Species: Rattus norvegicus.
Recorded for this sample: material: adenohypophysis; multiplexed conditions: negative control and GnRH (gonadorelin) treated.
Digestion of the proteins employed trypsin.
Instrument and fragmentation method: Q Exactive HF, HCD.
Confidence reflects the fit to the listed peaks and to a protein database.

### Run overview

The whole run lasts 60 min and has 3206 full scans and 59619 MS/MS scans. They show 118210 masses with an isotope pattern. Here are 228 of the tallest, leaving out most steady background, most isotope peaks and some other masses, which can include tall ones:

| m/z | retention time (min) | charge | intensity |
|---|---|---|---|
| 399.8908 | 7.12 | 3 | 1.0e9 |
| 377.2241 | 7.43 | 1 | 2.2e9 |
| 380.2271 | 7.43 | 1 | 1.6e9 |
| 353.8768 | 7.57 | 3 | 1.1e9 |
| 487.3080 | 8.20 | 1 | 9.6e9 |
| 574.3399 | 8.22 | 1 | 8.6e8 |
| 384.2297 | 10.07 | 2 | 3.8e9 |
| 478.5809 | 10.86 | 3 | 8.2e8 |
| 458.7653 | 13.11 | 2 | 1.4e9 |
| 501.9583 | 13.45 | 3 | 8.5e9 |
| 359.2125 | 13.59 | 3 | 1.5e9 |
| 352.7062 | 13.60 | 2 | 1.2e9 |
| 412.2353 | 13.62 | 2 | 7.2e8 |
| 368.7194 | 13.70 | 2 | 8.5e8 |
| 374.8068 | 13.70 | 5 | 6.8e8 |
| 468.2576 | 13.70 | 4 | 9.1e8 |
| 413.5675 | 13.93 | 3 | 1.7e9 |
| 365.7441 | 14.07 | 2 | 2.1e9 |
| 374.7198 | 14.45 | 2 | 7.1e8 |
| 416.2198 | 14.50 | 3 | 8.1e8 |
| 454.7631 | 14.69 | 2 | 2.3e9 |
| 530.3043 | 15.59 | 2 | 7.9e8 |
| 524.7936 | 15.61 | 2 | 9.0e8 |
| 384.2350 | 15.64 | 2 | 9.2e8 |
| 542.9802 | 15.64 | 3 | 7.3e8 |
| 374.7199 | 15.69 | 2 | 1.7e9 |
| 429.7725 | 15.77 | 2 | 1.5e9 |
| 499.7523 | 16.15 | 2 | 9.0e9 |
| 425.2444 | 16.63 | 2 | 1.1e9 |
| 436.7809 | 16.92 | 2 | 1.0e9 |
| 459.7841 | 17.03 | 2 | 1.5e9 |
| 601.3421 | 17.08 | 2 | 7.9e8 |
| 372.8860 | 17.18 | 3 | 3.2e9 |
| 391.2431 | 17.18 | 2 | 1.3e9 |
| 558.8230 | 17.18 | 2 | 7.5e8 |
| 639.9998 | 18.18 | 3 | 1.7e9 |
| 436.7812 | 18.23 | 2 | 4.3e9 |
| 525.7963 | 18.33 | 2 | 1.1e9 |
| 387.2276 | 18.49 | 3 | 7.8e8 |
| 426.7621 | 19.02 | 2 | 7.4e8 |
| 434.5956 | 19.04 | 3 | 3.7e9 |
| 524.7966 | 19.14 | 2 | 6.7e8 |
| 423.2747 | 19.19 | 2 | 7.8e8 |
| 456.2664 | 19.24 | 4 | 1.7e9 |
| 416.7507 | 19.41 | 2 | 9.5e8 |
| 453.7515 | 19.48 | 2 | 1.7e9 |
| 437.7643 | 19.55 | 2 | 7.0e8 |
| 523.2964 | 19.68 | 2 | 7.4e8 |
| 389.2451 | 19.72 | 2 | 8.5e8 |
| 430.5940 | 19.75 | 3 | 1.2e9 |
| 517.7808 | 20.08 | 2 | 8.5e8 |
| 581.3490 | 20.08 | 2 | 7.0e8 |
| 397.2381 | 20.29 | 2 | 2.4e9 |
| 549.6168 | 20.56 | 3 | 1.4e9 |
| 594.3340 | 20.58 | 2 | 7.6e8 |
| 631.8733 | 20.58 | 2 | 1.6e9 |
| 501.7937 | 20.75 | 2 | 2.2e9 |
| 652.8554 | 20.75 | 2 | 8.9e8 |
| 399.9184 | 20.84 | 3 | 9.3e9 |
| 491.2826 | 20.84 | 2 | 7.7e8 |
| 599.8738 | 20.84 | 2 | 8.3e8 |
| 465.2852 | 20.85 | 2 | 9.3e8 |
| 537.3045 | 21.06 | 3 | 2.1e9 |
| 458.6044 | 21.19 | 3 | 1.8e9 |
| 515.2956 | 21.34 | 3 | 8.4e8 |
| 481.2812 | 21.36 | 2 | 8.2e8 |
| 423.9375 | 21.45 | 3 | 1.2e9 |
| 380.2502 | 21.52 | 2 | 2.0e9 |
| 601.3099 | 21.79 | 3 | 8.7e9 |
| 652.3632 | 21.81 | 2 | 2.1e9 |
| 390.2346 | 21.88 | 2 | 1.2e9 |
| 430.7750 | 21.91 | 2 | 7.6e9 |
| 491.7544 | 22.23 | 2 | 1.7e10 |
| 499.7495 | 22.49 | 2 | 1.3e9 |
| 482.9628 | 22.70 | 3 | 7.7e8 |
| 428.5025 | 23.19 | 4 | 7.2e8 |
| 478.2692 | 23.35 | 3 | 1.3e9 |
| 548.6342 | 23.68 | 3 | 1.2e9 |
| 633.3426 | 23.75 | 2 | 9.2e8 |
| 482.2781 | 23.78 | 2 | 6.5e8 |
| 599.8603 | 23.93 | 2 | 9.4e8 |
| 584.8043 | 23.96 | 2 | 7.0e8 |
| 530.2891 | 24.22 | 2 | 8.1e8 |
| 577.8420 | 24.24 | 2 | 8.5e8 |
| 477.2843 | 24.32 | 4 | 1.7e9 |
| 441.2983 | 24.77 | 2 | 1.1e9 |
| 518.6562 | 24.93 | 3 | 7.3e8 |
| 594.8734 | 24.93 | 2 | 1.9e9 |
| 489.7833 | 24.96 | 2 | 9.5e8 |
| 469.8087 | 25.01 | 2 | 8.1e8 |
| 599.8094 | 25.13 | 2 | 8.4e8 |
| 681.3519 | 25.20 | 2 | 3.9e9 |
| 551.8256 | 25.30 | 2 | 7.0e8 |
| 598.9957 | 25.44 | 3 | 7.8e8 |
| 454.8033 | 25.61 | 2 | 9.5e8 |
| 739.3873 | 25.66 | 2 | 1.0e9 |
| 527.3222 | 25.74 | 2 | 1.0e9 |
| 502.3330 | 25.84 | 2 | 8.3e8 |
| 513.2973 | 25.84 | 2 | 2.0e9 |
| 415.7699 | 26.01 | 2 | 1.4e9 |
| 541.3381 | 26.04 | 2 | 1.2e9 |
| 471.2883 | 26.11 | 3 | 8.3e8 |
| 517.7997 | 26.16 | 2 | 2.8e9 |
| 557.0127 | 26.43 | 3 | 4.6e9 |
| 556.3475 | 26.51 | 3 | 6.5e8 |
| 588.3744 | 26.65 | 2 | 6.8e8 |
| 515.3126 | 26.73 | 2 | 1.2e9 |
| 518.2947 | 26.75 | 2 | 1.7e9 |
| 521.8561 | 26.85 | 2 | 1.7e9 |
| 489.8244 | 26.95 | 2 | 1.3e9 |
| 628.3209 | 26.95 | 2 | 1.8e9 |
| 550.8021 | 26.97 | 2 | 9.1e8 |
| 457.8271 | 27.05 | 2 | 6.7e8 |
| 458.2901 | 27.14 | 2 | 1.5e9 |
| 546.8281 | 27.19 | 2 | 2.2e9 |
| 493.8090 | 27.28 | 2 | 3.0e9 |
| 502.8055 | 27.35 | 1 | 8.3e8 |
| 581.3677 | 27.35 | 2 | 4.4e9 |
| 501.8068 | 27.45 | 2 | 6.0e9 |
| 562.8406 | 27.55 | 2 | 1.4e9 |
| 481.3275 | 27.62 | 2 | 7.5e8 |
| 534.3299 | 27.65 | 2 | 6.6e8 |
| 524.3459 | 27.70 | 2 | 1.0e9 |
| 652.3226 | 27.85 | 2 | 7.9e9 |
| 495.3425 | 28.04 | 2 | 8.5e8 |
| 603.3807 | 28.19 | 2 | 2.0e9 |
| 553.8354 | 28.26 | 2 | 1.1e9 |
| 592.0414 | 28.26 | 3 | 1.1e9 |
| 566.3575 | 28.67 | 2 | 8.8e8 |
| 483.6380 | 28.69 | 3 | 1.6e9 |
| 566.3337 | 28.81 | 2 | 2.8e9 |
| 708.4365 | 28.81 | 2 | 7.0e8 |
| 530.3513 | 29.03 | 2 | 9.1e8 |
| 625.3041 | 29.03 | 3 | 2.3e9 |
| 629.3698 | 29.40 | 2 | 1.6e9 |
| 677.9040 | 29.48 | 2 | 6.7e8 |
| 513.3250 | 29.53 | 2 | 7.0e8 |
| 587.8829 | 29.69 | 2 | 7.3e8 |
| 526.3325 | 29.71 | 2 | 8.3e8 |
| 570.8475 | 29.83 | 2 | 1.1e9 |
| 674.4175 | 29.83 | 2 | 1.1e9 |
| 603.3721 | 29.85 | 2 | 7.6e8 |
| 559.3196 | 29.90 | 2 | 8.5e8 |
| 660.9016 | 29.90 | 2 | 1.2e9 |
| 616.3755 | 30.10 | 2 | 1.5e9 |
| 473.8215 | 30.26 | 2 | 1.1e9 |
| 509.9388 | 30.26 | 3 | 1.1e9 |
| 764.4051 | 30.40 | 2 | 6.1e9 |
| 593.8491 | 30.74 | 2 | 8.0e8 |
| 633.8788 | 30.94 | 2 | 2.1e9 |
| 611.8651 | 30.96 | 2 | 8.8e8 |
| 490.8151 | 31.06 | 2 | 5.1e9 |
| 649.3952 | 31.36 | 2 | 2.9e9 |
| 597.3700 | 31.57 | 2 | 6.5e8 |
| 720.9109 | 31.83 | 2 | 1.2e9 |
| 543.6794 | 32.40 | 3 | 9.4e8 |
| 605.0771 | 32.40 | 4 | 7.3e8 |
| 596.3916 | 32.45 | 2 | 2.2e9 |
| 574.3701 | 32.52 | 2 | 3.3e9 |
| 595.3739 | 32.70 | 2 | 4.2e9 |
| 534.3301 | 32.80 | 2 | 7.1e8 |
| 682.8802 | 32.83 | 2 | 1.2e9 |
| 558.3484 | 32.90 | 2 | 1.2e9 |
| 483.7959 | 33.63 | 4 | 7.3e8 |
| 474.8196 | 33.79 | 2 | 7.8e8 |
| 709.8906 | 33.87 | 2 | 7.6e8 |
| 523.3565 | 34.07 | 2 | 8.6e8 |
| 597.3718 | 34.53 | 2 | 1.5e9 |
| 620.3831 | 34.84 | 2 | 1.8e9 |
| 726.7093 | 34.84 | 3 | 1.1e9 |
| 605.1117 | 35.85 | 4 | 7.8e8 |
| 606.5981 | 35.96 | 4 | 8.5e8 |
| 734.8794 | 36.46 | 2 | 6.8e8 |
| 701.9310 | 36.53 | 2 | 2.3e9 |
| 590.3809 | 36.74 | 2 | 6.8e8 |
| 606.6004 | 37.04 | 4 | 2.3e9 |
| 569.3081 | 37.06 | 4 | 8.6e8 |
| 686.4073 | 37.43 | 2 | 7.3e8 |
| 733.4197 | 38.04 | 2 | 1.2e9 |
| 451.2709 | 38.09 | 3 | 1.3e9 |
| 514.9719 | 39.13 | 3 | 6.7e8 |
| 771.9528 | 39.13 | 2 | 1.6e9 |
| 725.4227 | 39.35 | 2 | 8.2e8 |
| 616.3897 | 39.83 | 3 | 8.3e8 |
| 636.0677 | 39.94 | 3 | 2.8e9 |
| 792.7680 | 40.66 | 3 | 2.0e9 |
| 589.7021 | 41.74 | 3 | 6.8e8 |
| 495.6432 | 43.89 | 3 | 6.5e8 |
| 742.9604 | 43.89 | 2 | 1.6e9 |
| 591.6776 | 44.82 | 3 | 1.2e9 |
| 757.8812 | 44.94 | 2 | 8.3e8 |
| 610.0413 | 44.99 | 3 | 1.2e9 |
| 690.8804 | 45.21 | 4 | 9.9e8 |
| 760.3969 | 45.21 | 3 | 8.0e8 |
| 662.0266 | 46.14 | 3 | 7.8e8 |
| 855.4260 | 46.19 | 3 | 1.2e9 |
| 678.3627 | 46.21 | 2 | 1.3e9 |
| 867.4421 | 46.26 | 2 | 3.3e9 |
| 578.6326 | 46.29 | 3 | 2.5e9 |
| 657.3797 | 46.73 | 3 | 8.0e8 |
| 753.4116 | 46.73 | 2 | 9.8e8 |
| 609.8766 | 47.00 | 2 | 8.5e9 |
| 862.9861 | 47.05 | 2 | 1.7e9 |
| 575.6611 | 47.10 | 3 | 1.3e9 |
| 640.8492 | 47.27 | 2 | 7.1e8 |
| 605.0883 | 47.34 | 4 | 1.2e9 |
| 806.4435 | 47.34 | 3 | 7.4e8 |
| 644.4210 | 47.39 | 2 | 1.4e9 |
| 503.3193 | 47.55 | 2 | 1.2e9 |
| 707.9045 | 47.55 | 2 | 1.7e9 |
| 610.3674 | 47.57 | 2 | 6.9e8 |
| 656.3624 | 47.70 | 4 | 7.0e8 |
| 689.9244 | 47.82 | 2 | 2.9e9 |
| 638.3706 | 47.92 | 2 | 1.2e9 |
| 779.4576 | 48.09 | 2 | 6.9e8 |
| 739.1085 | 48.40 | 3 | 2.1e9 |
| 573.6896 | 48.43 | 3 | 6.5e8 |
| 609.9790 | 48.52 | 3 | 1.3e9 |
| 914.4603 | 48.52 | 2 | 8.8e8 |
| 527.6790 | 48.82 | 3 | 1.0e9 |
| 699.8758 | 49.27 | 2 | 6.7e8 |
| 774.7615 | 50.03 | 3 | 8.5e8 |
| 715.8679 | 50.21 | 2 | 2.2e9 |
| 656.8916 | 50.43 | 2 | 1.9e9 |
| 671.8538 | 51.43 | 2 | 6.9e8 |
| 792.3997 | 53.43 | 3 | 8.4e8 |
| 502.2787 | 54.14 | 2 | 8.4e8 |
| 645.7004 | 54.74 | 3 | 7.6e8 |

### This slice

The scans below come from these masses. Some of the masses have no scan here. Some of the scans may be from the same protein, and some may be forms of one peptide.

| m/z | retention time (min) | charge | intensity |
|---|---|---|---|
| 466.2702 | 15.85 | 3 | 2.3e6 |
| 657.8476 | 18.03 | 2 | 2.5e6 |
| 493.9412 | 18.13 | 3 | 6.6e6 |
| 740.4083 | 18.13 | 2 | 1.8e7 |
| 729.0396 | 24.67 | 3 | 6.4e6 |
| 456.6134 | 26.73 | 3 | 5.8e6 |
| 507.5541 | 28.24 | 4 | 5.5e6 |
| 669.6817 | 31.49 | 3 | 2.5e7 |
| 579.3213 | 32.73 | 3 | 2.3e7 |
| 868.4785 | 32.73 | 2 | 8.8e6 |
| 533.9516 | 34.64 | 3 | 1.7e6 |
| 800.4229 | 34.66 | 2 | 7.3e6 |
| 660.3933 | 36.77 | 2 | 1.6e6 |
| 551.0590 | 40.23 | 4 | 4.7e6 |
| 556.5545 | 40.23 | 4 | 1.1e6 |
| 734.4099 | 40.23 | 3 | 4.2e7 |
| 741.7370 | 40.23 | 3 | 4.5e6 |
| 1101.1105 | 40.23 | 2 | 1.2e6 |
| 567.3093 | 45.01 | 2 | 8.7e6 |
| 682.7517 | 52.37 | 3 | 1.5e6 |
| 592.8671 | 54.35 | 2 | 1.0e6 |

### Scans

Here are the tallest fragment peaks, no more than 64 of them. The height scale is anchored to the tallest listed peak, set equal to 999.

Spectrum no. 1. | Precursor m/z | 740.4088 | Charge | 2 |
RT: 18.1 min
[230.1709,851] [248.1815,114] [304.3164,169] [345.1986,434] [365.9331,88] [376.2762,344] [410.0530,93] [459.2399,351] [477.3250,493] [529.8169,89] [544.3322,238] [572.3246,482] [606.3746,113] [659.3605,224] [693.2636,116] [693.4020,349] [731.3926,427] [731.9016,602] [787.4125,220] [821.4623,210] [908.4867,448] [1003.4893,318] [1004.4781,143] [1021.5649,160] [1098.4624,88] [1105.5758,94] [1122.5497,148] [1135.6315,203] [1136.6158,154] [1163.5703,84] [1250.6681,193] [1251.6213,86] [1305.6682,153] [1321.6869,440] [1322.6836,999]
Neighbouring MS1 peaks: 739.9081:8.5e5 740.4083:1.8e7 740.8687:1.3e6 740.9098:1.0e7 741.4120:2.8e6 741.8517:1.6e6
First choice: (tmt)-DNLSQSETK(tmt)
Confidence in the match: high
Matched peaks: 376.2762: y1 | 477.3250: y2 | 606.3746: y3 | 693.4020: y4 | 821.4623: y5 | 908.4867: y6 | 1021.5649: y7 | 1135.6315: y8 | 345.1986: b1 | 459.2399: b2 | 572.3246: b3 | 659.3605: b4 | 787.4125: b5 | 1003.4893: b7 | 544.3322: a3 | 731.3926: prec-H2O++ | 731.9016: prec-NH3++ | 230.1709: whole tag

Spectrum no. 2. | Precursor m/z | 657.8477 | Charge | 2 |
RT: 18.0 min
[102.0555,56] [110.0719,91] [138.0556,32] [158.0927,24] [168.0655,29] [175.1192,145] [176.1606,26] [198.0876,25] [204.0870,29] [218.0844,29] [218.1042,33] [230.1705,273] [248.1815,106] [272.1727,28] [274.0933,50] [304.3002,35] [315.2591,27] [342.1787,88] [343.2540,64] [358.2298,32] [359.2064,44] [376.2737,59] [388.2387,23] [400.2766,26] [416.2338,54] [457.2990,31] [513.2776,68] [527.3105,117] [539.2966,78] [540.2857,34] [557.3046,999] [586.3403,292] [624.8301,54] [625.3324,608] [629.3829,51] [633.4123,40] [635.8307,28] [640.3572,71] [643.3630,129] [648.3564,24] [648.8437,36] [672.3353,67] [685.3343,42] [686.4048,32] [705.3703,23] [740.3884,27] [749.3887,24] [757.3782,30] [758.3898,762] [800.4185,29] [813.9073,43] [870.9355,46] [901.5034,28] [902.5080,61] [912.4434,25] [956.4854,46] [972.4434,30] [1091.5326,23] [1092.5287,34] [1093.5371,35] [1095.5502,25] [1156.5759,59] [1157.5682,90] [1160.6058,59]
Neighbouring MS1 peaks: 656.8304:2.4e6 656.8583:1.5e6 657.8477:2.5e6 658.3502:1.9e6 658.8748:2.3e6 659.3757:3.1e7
First choice: (tmt)-LGQDDPTPSR
Confidence in the match: high
Matched peaks: 175.1192: y1 | 359.2064: y3 | 557.3046: y5 | 672.3353: y6 | 972.4434: y9 | 343.2540: b1 | 400.2766: b2 | 643.3630: b4 | 758.3898: b5 | 956.4854: b7 | 158.0927: y1-NH3 | 342.1787: y3-NH3 | 539.2966: y5-H2O | 540.2857: y5-NH3 | 740.3884: b5-H2O | 315.2591: a1 | 648.8437: prec-H2O++ | 230.1705: whole tag

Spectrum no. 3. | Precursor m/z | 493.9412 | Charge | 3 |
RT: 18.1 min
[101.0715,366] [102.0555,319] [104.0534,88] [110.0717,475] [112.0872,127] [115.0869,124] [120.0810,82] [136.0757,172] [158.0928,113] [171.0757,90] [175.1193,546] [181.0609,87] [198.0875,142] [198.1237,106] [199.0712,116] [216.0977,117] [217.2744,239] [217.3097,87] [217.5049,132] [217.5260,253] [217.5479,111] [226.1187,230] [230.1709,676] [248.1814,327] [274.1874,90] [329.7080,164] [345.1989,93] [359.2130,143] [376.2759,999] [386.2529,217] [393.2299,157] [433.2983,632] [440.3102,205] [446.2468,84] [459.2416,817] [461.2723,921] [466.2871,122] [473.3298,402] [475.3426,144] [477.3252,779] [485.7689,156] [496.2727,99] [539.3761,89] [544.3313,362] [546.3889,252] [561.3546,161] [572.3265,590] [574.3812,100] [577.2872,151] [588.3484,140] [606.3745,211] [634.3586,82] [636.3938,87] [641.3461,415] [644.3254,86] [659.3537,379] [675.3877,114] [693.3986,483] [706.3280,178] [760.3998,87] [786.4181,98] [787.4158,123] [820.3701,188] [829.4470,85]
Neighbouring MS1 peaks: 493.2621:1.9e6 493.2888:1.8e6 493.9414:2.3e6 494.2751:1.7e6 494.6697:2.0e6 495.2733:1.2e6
Same neutral mass as scan 1, in a different charge state and at about the same time. The peaks in common include that scan's b2, b3, b4, b5, y1, y2, y3 and y4.
First choice: (tmt)-DNLSQSETK(tmt)
Confidence in the match: high
Matched peaks: 376.2759: y1 | 477.3252: y2 | 606.3745: y3 | 693.3986: y4 | 345.1989: b1 | 459.2416: b2 | 572.3265: b3 | 659.3537: b4 | 787.4158: b5 | 675.3877: y4-H2O | 641.3461: b4-H2O | 544.3313: a3 | 101.0715: imm Q | 102.0555: imm E | 230.1709: whole tag

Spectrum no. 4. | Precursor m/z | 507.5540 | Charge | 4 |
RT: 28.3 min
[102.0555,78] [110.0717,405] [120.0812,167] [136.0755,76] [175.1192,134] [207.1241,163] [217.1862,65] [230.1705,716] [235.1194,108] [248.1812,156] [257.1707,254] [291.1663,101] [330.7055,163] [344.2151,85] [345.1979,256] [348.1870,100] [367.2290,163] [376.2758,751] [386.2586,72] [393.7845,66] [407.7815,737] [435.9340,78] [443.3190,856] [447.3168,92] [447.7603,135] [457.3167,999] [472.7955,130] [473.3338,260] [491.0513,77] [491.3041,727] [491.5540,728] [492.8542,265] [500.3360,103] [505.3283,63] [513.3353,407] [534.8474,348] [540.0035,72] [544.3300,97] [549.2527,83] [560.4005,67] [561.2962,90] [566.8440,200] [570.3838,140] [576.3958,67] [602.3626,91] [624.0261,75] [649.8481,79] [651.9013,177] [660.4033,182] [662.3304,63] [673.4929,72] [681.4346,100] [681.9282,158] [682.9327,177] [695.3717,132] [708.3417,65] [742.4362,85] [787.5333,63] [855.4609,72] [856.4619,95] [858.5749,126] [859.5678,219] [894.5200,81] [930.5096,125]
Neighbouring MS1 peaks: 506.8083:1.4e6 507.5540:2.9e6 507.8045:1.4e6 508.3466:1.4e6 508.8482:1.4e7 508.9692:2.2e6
First choice: (tmt)-N(deam)GM(ox)ILK(tmt)PHFHK(tmt) isolated at M+1
Confidence in the match: fairly high
Matched peaks: 376.2758: y1 | 513.3353: y2 | 257.1707: y2++ | 660.4033: y3 | 330.7055: y3++ | 894.5200: y5 | 447.7603: y5++ | 682.9327: y7++ | 345.1979: b1 | 549.2527: b3 | 566.8440: b6++ | 491.3041: prec-CH4SO++++ | 110.0717: imm H | 120.0812: imm F | 230.1705: whole tag | 491.5540: prec-CH4SO++++ isotope

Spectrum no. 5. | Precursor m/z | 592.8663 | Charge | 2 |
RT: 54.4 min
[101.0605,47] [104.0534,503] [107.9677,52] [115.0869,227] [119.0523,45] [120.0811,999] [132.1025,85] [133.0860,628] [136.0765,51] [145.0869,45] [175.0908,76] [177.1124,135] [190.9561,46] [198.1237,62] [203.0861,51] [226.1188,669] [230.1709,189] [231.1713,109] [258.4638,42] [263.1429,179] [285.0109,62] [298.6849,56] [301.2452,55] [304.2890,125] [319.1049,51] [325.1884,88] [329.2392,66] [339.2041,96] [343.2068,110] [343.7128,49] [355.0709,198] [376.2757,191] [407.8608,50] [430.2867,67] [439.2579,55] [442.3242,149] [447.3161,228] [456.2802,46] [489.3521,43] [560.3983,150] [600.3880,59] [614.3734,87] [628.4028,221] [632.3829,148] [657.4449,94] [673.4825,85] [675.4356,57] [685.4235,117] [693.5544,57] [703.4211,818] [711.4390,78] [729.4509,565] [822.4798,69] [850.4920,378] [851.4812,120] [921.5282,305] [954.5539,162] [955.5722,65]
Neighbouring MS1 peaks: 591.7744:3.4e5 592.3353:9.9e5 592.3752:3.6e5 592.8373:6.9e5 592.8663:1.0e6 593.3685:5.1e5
First choice: (tmt)-VLWTPQVL
Confidence in the match: high
Matched peaks: 132.1025: y1 | 231.1713: y2 | 456.2802: y4 | 329.2392: b1 | 442.3242: b2 | 628.4028: b3 | 729.4509: b4 | 954.5539: b6 | 439.2579: y4-NH3 | 711.4390: b4-H2O | 301.2452: a1 | 230.1709: whole tag

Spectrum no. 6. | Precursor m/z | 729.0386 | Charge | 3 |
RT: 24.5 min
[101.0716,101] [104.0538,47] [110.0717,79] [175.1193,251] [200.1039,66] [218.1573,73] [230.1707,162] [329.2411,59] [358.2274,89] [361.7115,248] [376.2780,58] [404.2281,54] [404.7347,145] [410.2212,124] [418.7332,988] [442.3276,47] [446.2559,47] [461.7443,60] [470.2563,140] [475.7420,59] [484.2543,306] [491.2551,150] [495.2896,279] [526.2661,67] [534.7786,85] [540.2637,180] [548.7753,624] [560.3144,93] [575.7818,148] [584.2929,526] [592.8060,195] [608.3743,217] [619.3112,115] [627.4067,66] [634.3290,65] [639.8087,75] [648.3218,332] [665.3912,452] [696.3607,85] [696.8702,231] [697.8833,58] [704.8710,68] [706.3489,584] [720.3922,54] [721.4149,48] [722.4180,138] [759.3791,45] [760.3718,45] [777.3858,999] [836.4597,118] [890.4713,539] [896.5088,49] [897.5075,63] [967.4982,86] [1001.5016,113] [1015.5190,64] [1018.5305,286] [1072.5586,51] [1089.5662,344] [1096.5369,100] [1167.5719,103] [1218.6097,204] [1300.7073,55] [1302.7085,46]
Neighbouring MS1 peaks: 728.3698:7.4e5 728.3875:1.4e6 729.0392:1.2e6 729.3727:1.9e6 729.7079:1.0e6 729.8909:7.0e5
First choice: (tmt)-QHLNNMEAQLASQSTQR
Confidence in the match: high
Matched peaks: 175.1193: y1 | 404.2281: y3 | 491.2551: y4 | 619.3112: y5 | 706.3489: y6 | 777.3858: y7 | 890.4713: y8 | 1018.5305: y9 | 1089.5662: y10 | 1218.6097: y11 | 358.2274: b1 | 495.2896: b2 | 608.3743: b3 | 722.4180: b4 | 361.7115: b4++ | 836.4597: b5 | 418.7332: b5++ | 967.4982: b6 | 484.2543: b6++ | 1096.5369: b7 | 548.7753: b7++ | 1167.5719: b8 | 584.2929: b8++ | 648.3218: b9++ | 704.8710: b10++ | 759.3791: y7-H2O | 1001.5016: y9-NH3 | 410.2212: b5-NH3++ | 475.7420: b6-NH3++ | 540.2637: b7-NH3++ | 575.7818: b8-NH3++ | 639.8087: b9-NH3++ | 200.1039: int AQ | 101.0716: imm Q | 104.0538: imm M | 110.0717: imm H | 230.1707: whole tag

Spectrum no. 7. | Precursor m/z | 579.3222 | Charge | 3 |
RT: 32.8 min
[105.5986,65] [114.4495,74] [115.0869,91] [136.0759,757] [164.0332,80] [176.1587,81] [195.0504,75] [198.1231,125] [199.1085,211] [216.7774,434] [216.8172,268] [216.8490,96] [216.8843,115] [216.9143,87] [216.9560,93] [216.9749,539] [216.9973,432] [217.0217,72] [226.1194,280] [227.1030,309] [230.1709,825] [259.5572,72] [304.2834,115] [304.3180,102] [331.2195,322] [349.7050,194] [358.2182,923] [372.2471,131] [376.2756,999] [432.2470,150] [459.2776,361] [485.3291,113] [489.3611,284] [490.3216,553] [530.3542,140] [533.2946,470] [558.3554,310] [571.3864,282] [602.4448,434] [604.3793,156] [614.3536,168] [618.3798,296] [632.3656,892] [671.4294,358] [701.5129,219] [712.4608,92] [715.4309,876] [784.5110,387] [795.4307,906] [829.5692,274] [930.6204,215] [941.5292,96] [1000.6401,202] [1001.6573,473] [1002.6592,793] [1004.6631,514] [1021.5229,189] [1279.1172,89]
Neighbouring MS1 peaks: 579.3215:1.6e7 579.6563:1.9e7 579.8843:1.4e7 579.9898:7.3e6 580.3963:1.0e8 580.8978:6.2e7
First choice: (tmt)-MATVYPEPQNK(tmt)
Confidence in the match: high
Matched peaks: 376.2756: y1 | 490.3216: y2 | 618.3798: y3 | 715.4309: y4 | 358.2182: y4++ | 941.5292: y6 | 432.2470: b2 | 533.2946: b3 | 632.3656: b4 | 795.4307: b5 | 1021.5229: b7 | 349.7050: y4-NH3++ | 614.3536: b4-H2O | 198.1231: int PQ-CO | 199.1085: int PE-CO | 226.1194: int PQ | 227.1030: int PE | 136.0759: imm Y | 230.1709: whole tag

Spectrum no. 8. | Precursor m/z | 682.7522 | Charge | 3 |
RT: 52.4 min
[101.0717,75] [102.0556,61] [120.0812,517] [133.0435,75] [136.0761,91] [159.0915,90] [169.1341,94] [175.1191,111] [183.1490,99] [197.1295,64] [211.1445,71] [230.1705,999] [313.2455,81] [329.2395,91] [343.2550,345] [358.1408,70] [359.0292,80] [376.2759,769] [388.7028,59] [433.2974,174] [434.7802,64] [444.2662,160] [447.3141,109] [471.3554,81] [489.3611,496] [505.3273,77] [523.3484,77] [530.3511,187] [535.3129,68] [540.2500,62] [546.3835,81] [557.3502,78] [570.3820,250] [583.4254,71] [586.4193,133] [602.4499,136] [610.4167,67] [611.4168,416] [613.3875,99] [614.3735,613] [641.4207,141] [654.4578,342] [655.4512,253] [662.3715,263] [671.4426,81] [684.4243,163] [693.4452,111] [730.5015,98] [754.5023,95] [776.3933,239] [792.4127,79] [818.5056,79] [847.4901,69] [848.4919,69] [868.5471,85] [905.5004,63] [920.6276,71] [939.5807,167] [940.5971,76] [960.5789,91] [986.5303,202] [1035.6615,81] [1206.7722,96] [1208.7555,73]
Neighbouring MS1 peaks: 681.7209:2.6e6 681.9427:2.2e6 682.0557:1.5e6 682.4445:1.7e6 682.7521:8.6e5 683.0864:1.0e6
First choice: (tmt)-IGVAAIGGAFTEQILK(tmt)
Confidence in the match: high
Matched peaks: 376.2759: y1 | 489.3611: y2 | 602.4499: y3 | 730.5015: y4 | 343.2550: b1 | 570.3820: b4 | 641.4207: b5 | 754.5023: b6 | 868.5471: b8 | 939.5807: b9 | 471.3554: a3 | 101.0717: imm Q | 102.0556: imm E | 120.0812: imm F | 230.1705: whole tag

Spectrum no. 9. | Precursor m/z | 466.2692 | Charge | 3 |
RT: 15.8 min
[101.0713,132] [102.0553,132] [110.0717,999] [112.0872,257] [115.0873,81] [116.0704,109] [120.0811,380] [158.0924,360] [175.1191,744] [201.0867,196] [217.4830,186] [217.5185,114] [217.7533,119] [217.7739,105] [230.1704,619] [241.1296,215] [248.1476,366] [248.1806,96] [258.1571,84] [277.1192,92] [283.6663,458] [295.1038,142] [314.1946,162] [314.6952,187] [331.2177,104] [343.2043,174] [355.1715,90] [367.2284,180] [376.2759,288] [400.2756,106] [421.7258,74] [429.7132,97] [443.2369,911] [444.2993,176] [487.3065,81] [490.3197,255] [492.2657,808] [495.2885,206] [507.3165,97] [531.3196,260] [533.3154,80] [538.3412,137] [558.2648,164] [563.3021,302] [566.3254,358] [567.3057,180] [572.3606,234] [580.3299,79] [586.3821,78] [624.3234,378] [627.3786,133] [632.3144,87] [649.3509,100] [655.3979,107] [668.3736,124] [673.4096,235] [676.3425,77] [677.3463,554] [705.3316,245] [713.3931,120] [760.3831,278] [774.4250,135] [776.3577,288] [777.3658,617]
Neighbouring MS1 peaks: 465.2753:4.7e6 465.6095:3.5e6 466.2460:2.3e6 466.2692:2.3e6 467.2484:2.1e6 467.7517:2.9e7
First choice: (tmt)-TLQTVGPSHAR isolated at M+1
Confidence in the match: high
Matched peaks: 175.1191: y1 | 567.3057: y5 | 624.3234: y6 | 331.2177: b1 | 444.2993: b2 | 572.3606: b3 | 673.4096: b4 | 158.0924: y1-NH3 | 655.3979: b4-H2O | 101.0713: imm Q | 110.0717: imm H | 112.0872: imm R-NH3 | 230.1704: whole tag

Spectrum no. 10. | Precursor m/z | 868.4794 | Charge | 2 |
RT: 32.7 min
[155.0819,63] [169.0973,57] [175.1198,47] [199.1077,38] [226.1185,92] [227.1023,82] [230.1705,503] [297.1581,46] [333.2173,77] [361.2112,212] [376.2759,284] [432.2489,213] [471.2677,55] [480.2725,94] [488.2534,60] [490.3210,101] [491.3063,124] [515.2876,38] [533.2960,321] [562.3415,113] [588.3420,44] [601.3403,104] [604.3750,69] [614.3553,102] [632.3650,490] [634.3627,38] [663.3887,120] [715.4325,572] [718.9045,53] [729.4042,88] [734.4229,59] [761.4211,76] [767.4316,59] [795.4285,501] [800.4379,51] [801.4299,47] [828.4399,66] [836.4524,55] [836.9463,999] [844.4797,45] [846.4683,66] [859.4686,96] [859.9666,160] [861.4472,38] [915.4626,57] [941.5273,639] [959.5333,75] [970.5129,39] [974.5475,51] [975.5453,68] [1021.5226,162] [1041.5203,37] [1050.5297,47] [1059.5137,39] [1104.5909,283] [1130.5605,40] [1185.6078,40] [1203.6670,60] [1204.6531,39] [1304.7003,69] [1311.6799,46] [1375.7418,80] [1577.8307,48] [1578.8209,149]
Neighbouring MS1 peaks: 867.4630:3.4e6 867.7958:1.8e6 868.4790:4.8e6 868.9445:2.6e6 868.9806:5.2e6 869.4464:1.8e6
Same neutral mass as scan 7, in a different charge state and at about the same time. Recurring here: that scan's b3, b4, b5, b7, y1, y2, y4 and y6.
First choice: (tmt)-MATVYPEPQNK(tmt)
Confidence in the match: high
Matched peaks: 376.2759: y1 | 490.3210: y2 | 715.4325: y4 | 844.4797: y5 | 941.5273: y6 | 471.2677: y6++ | 1104.5909: y7 | 1203.6670: y8 | 1304.7003: y9 | 1375.7418: y10 | 361.2112: b1 | 432.2489: b2 | 533.2960: b3 | 632.3650: b4 | 795.4285: b5 | 1021.5226: b7 | 515.2876: b3-H2O | 614.3553: b4-H2O | 333.2173: a1 | 767.4316: a5 | 859.4686: prec-H2O++ | 859.9666: prec-NH3++ | 199.1077: int PE-CO | 226.1185: int PQ | 227.1023: int PE | 230.1705: whole tag

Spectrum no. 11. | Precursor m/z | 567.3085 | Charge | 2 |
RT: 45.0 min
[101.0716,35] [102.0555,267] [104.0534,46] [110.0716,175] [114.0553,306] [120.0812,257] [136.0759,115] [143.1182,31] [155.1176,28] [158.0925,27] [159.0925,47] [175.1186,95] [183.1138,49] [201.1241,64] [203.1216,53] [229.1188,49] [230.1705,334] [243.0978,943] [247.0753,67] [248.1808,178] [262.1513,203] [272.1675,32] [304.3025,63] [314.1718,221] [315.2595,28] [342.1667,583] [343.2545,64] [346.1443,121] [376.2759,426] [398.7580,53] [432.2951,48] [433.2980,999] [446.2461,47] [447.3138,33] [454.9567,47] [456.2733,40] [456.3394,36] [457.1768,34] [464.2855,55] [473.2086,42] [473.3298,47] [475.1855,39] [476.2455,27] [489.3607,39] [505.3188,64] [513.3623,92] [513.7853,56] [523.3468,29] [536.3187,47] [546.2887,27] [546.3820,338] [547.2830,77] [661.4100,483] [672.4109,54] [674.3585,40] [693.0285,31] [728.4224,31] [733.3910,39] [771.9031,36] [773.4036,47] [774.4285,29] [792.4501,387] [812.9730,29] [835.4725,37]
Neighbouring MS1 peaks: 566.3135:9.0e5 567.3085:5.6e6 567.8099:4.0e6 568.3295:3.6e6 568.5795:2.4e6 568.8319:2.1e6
First choice: (ac)-AEVMDLGK(tmt)
Confidence in the match: high
Matched peaks: 376.2759: y1 | 433.2980: y2 | 546.3820: y3 | 661.4100: y4 | 792.4501: y5 | 114.0553: b1 | 243.0978: b2 | 342.1667: b3 | 473.2086: b4 | 314.1718: a3 | 201.1241: int EV-CO | 229.1188: int EV | 247.0753: int MD | 346.1443: int VMD | 475.1855: int EVMD | 102.0555: imm E | 104.0534: imm M | 230.1705: whole tag

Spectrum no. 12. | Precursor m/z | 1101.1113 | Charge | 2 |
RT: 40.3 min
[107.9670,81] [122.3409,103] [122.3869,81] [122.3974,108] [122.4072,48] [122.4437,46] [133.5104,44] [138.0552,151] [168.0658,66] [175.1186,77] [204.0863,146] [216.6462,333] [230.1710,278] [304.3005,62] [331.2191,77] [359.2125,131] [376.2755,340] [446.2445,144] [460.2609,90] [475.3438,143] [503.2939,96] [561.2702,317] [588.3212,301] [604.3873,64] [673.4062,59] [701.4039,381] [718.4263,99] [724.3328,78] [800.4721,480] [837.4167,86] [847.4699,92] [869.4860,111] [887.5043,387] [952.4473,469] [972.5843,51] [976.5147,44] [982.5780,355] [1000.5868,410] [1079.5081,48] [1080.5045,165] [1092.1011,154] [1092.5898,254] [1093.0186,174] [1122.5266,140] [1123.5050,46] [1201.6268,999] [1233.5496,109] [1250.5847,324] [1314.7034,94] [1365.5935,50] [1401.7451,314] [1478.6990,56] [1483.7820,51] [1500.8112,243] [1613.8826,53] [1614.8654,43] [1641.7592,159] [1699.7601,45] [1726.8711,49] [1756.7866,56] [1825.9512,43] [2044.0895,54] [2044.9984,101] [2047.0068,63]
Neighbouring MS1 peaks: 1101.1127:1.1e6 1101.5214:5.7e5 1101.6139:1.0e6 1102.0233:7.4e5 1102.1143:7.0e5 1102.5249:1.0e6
First choice: (tmt)-ETQIVSLPQEENEVK(tmt)
Confidence in the match: high
Matched peaks: 376.2755: y1 | 475.3438: y2 | 604.3873: y3 | 718.4263: y4 | 847.4699: y5 | 976.5147: y6 | 1201.6268: y8 | 1314.7034: y9 | 1401.7451: y10 | 1500.8112: y11 | 1613.8826: y12 | 359.2125: b1 | 460.2609: b2 | 588.3212: b3 | 701.4039: b4 | 800.4721: b5 | 887.5043: b6 | 1000.5868: b7 | 1483.7820: b11 | 1726.8711: b13 | 1825.9512: b14 | 869.4860: b6-H2O | 982.5780: b7-H2O | 331.2191: a1 | 673.4062: a4 | 1092.1011: prec-H2O++ | 1092.5898: prec-NH3++ | 230.1710: whole tag

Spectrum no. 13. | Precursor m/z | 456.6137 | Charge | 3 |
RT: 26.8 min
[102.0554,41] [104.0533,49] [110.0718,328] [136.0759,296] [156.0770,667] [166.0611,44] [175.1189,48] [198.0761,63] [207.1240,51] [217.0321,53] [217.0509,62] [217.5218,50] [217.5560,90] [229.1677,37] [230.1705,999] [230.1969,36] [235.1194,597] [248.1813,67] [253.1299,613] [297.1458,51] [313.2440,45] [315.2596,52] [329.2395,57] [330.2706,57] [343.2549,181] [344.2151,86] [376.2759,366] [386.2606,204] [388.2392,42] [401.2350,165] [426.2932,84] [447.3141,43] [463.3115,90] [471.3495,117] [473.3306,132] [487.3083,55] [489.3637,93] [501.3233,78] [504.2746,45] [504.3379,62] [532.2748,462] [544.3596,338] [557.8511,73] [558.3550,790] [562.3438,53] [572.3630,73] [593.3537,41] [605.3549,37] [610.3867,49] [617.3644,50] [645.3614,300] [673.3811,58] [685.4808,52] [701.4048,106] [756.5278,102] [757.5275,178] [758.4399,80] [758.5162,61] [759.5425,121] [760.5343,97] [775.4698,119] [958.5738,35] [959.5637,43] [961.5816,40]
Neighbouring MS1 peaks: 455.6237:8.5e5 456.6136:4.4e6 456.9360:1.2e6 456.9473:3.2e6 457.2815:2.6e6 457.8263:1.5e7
First choice: (tmt)-NGMILK(tmt)PH
Confidence in the match: high
Matched peaks: 156.0770: y1 | 253.1299: y2 | 610.3867: y3 | 344.2151: b1 | 401.2350: b2 | 532.2748: b3 | 645.3614: b4 | 758.4399: b5 | 558.3550: b6++ | 235.1194: y2-H2O | 593.3537: y3-NH3 | 504.2746: a3 | 617.3644: a4 | 104.0533: imm M | 110.0718: imm H | 230.1705: whole tag

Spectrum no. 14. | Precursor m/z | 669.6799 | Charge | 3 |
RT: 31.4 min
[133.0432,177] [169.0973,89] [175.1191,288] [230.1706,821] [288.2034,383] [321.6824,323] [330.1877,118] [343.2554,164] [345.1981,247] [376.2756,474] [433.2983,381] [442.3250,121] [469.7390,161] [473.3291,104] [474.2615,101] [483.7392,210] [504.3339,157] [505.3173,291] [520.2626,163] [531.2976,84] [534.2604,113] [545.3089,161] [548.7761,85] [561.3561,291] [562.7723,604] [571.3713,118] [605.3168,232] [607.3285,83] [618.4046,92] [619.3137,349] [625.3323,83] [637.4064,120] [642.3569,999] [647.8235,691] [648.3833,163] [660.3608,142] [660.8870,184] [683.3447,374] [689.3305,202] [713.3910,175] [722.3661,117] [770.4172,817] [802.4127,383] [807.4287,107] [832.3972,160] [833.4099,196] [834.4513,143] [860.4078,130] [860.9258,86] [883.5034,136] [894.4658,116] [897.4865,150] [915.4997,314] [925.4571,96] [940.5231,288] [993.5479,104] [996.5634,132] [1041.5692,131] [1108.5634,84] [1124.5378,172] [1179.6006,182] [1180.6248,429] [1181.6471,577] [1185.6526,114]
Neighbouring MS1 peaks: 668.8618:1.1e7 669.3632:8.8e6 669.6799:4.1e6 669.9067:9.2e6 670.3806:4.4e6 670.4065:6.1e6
First choice: none found

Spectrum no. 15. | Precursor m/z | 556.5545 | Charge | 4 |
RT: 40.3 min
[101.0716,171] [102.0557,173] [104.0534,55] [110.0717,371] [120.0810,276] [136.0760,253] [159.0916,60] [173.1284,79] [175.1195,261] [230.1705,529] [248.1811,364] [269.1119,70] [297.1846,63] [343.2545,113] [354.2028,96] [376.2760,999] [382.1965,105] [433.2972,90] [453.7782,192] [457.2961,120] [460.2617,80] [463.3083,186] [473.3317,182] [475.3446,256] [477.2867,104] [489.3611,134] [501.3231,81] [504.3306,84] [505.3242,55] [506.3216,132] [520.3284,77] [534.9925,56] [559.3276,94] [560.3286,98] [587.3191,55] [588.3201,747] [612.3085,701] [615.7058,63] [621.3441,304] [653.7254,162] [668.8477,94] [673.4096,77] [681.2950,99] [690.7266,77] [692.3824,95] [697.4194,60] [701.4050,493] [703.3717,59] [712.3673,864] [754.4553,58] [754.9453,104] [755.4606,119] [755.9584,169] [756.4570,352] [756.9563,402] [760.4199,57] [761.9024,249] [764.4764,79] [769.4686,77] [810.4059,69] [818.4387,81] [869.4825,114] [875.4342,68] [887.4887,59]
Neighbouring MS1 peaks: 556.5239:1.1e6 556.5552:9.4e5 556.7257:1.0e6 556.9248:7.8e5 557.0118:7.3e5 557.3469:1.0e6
Against scan 12, the neutral mass is about 21.98 Da heavier. The peaks in common include scan 12's b2, b3, b4, y1 and y2.
First choice: (tmt)-ETQIVSLPQEENEVK(tmt) with a sodium ion in place of a proton (+21.982 Da) (unlocalised)
Confidence in the match: fairly high
Matched peaks: 376.2760: y1 | 475.3446: y2 | 612.3085: y8++ | 668.8477: y9++ | 712.3673: y10++ | 761.9024: y11++ | 818.4387: y12++ | 460.2617: b2 | 588.3201: b3 | 701.4050: b4 | 560.3286: a3 | 673.4096: a4 | 101.0716: imm Q | 102.0557: imm E | 230.1705: whole tag

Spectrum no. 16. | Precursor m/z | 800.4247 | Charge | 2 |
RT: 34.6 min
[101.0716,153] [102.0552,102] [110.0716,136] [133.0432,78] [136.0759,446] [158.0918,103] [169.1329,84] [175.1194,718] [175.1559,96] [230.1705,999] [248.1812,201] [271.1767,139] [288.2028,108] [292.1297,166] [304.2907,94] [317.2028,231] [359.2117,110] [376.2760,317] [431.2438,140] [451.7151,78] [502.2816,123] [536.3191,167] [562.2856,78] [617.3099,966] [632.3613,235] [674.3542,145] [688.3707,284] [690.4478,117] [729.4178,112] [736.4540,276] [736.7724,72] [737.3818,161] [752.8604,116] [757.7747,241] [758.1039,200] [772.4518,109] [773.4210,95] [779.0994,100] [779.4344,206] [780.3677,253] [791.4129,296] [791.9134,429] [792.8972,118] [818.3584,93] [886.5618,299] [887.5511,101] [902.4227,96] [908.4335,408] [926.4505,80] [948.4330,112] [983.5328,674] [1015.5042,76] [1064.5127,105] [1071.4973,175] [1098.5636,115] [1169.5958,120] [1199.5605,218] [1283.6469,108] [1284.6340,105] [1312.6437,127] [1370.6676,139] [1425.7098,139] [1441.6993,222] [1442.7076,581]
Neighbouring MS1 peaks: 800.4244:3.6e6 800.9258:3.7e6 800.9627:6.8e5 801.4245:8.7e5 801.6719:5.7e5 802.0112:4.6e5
First choice: (tmt)-SNADYQYQLLR
Confidence in the match: high
Matched peaks: 175.1194: y1 | 288.2028: y2 | 983.5328: y7 | 1098.5636: y8 | 1169.5958: y9 | 1283.6469: y10 | 317.2028: b1 | 431.2438: b2 | 502.2816: b3 | 617.3099: b4 | 780.3677: b5 | 908.4335: b6 | 1071.4973: b7 | 1199.5605: b8 | 1312.6437: b9 | 1425.7098: b10 | 158.0918: y1-NH3 | 271.1767: y2-NH3 | 791.4129: prec-H2O++ | 791.9134: prec-NH3++ | 292.1297: int YQ | 101.0716: imm Q | 136.0759: imm Y | 230.1705: whole tag
Another precursor seems to contribute: (tmt)-AM(ox)NPQDLQNTGVPVAATAK(tmt) (3+), giving 376.2760: y1 | 562.2856: b3 | 886.5618: y7 | 902.4227: b6 | 1015.5042: b7

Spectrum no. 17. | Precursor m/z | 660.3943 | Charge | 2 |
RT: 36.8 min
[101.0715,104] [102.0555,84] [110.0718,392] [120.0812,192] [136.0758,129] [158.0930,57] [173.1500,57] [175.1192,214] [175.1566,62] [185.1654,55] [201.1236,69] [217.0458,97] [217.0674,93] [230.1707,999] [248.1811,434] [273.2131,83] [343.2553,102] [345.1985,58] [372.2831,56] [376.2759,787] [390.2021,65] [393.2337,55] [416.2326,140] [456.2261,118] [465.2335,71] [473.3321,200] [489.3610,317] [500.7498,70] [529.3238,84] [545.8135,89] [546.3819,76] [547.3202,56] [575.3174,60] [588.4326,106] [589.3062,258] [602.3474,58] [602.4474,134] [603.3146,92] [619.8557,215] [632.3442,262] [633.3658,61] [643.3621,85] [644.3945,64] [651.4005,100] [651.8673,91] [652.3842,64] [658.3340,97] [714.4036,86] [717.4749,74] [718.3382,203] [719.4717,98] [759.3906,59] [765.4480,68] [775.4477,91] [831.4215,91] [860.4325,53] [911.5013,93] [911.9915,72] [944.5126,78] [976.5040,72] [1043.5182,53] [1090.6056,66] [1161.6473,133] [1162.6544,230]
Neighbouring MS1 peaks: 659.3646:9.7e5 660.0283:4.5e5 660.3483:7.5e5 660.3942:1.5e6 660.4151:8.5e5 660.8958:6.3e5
First choice: (tmt)-C(cam)NVDLLK(tmt)
Confidence in the match: high
Matched peaks: 376.2759: y1 | 489.3610: y2 | 602.4474: y3 | 717.4749: y4 | 390.2021: b1 | 603.3146: b3 | 718.3382: b4 | 831.4215: b5 | 944.5126: b6 | 575.3174: a3 | 230.1707: whole tag

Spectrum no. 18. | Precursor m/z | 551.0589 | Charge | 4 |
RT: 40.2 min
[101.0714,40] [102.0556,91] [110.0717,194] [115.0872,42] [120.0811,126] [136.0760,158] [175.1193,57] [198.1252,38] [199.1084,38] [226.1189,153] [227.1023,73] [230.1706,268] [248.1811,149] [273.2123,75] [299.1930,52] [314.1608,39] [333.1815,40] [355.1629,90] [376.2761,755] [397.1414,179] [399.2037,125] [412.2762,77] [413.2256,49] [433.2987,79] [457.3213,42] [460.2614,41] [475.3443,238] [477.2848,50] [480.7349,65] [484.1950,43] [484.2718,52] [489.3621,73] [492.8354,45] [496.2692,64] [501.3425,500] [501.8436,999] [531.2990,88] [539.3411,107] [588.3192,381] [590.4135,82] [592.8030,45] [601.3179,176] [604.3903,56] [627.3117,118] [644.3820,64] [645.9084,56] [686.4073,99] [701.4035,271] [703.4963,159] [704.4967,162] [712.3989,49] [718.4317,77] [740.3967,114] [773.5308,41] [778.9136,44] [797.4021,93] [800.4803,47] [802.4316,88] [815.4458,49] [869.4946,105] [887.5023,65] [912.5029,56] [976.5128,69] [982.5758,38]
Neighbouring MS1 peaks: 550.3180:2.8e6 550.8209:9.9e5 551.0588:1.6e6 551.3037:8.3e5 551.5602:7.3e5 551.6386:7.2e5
The same neutral mass as scan 12, at another charge and at about the same time. Shared peaks include scan 12's b3, b4, b6, y1, y2, y3, y4 and y6.
First choice: (tmt)-ETQIVSLPQEENEVK(tmt)
Confidence in the match: high
Matched peaks: 376.2761: y1 | 475.3443: y2 | 604.3903: y3 | 718.4317: y4 | 976.5128: y6 | 601.3179: y8++ | 460.2614: b2 | 588.3192: b3 | 701.4035: b4 | 887.5023: b6 | 592.8030: y8-NH3++ | 869.4946: b6-H2O | 982.5758: b7-H2O | 355.1629: int PQE | 101.0714: imm Q | 102.0556: imm E | 230.1706: whole tag
Another precursor seems to contribute: (tmt)-HEMLPEFYK(tmt) (3+), giving 496.2692: b2 | 539.3411: y2 | 627.3117: b3 | 686.4073: y3 | 740.3967: b4 | 815.4458: y4 | 912.5029: y5

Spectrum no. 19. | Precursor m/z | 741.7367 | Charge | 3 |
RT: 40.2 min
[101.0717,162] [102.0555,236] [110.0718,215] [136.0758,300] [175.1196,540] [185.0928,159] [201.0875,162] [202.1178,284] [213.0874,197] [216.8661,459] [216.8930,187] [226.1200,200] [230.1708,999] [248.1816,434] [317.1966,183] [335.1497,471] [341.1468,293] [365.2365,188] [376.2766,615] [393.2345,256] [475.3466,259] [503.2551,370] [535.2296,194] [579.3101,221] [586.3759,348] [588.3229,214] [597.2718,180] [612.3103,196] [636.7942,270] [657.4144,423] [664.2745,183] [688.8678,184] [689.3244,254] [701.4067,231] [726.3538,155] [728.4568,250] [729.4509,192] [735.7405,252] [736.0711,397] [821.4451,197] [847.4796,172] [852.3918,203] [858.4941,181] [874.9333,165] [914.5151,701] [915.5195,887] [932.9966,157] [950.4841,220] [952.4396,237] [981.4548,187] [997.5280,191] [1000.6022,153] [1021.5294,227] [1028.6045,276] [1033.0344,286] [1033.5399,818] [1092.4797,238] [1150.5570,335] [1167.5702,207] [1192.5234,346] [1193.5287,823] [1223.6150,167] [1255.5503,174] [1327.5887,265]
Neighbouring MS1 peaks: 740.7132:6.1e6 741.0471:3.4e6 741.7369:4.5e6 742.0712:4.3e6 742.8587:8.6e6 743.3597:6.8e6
Same neutral mass as scan 15, at another charge and at about the same time. A modification may sit on another residue here, which would move the fragments between the two sites. Shared peaks include that scan's b3, b4, y1, y2 and y8++.
First choice: (tmt)-ETQIVSLPQEENEVK(tmt) with a sodium ion in place of a proton (+21.982 Da); the site is not settled
Confidence in the match: fairly high
Matched peaks: 376.2766: y1 | 475.3466: y2 | 847.4796: y5 | 1223.6150: y8 | 612.3103: y8++ | 932.9966: y14++ | 588.3229: b3 | 701.4067: b4 | 1000.6022: b7 | 586.3759: y3-H2O | 735.7405: prec-H2O+++ | 101.0717: imm Q | 102.0555: imm E | 230.1708: whole tag | 736.0711: prec-H2O+++ isotope

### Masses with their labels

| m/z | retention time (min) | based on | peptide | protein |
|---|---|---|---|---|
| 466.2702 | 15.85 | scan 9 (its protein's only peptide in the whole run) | (tmt)-TLQTVGPSHAR isolated at M+1 | Drosha (rests on one peptide) |
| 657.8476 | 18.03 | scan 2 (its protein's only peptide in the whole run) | (tmt)-LGQDDPTPSR | Drosha (rests on one peptide) |
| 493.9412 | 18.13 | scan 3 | (tmt)-DNLSQSETK(tmt) | Tpr |
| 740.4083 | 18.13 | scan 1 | (tmt)-DNLSQSETK(tmt) | Tpr |
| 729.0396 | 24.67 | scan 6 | (tmt)-QHLNNMEAQLASQSTQR | Tpr |
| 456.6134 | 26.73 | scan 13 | (tmt)-NGMILK(tmt)PH | Rpl13l1 |
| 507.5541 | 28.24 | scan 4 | (tmt)-N(deam)GM(ox)ILK(tmt)PHFHK(tmt) isolated at M+1 | Rpl13l1 |
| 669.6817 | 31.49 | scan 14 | unknown | - |
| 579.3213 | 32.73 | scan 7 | (tmt)-MATVYPEPQNK(tmt) | Me1 |
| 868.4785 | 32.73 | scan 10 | (tmt)-MATVYPEPQNK(tmt) | Me1 |
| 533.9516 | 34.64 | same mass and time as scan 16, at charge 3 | (tmt)-SNADYQYQLLR | Cnot7 |
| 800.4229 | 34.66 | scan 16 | (tmt)-SNADYQYQLLR | Cnot7 |
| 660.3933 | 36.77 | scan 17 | (tmt)-C(cam)NVDLLK(tmt) | Cnot7 |
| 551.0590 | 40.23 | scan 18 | (tmt)-ETQIVSLPQEENEVK(tmt) | Acin1 |
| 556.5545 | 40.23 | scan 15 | (tmt)-ETQIVSLPQEENEVK(tmt), carrying a sodium ion in place of a proton (+21.982 Da) at an undetermined site | Acin1 |
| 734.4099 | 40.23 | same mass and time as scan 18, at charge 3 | (tmt)-ETQIVSLPQEENEVK(tmt) | Acin1 |
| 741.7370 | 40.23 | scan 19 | (tmt)-ETQIVSLPQEENEVK(tmt) with a sodium ion in place of a proton (+21.982 Da); the site is not settled | Acin1 |
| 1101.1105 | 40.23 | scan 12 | (tmt)-ETQIVSLPQEENEVK(tmt) | Acin1 |
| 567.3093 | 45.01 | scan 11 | (ac)-AEVMDLGK(tmt) | Terf2ip |
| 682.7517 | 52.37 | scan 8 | (tmt)-IGVAAIGGAFTEQILK(tmt) | Me1 |
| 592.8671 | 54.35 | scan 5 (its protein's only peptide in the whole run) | (tmt)-VLWTPQVL | Galm (rests on one peptide) |

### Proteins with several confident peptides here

- Scans 1, 3 and 6: 2 peptides of Nucleoprotein TPR (Tpr, F1MA98). These scans cover residues 906-922 and 1480-1488 of its 2360 residues.
- Scans 2 and 9: 2 peptides of Ribonuclease 3 (Drosha, E9PTR3). These scans cover residues 951-960 and 1285-1295 of its 1373 residues.
- Scans 4 and 13: 2 peptides of Large ribosomal subunit protein eL13 (Rpl13l1, A0ABK0LFK0). These scans cover residues 6-16 of its 193 residues.
- Scans 7, 8 and 10: 2 peptides of NADP-dependent malic enzyme (Me1, P13697). These scans cover residues 377-392 and 526-536 of its 572 residues.
- Scans 16 and 17: 2 peptides of poly(A)-specific ribonuclease (Cnot7, A0ABZ3NNN6). These scans cover residues 56-73 of its 298 residues.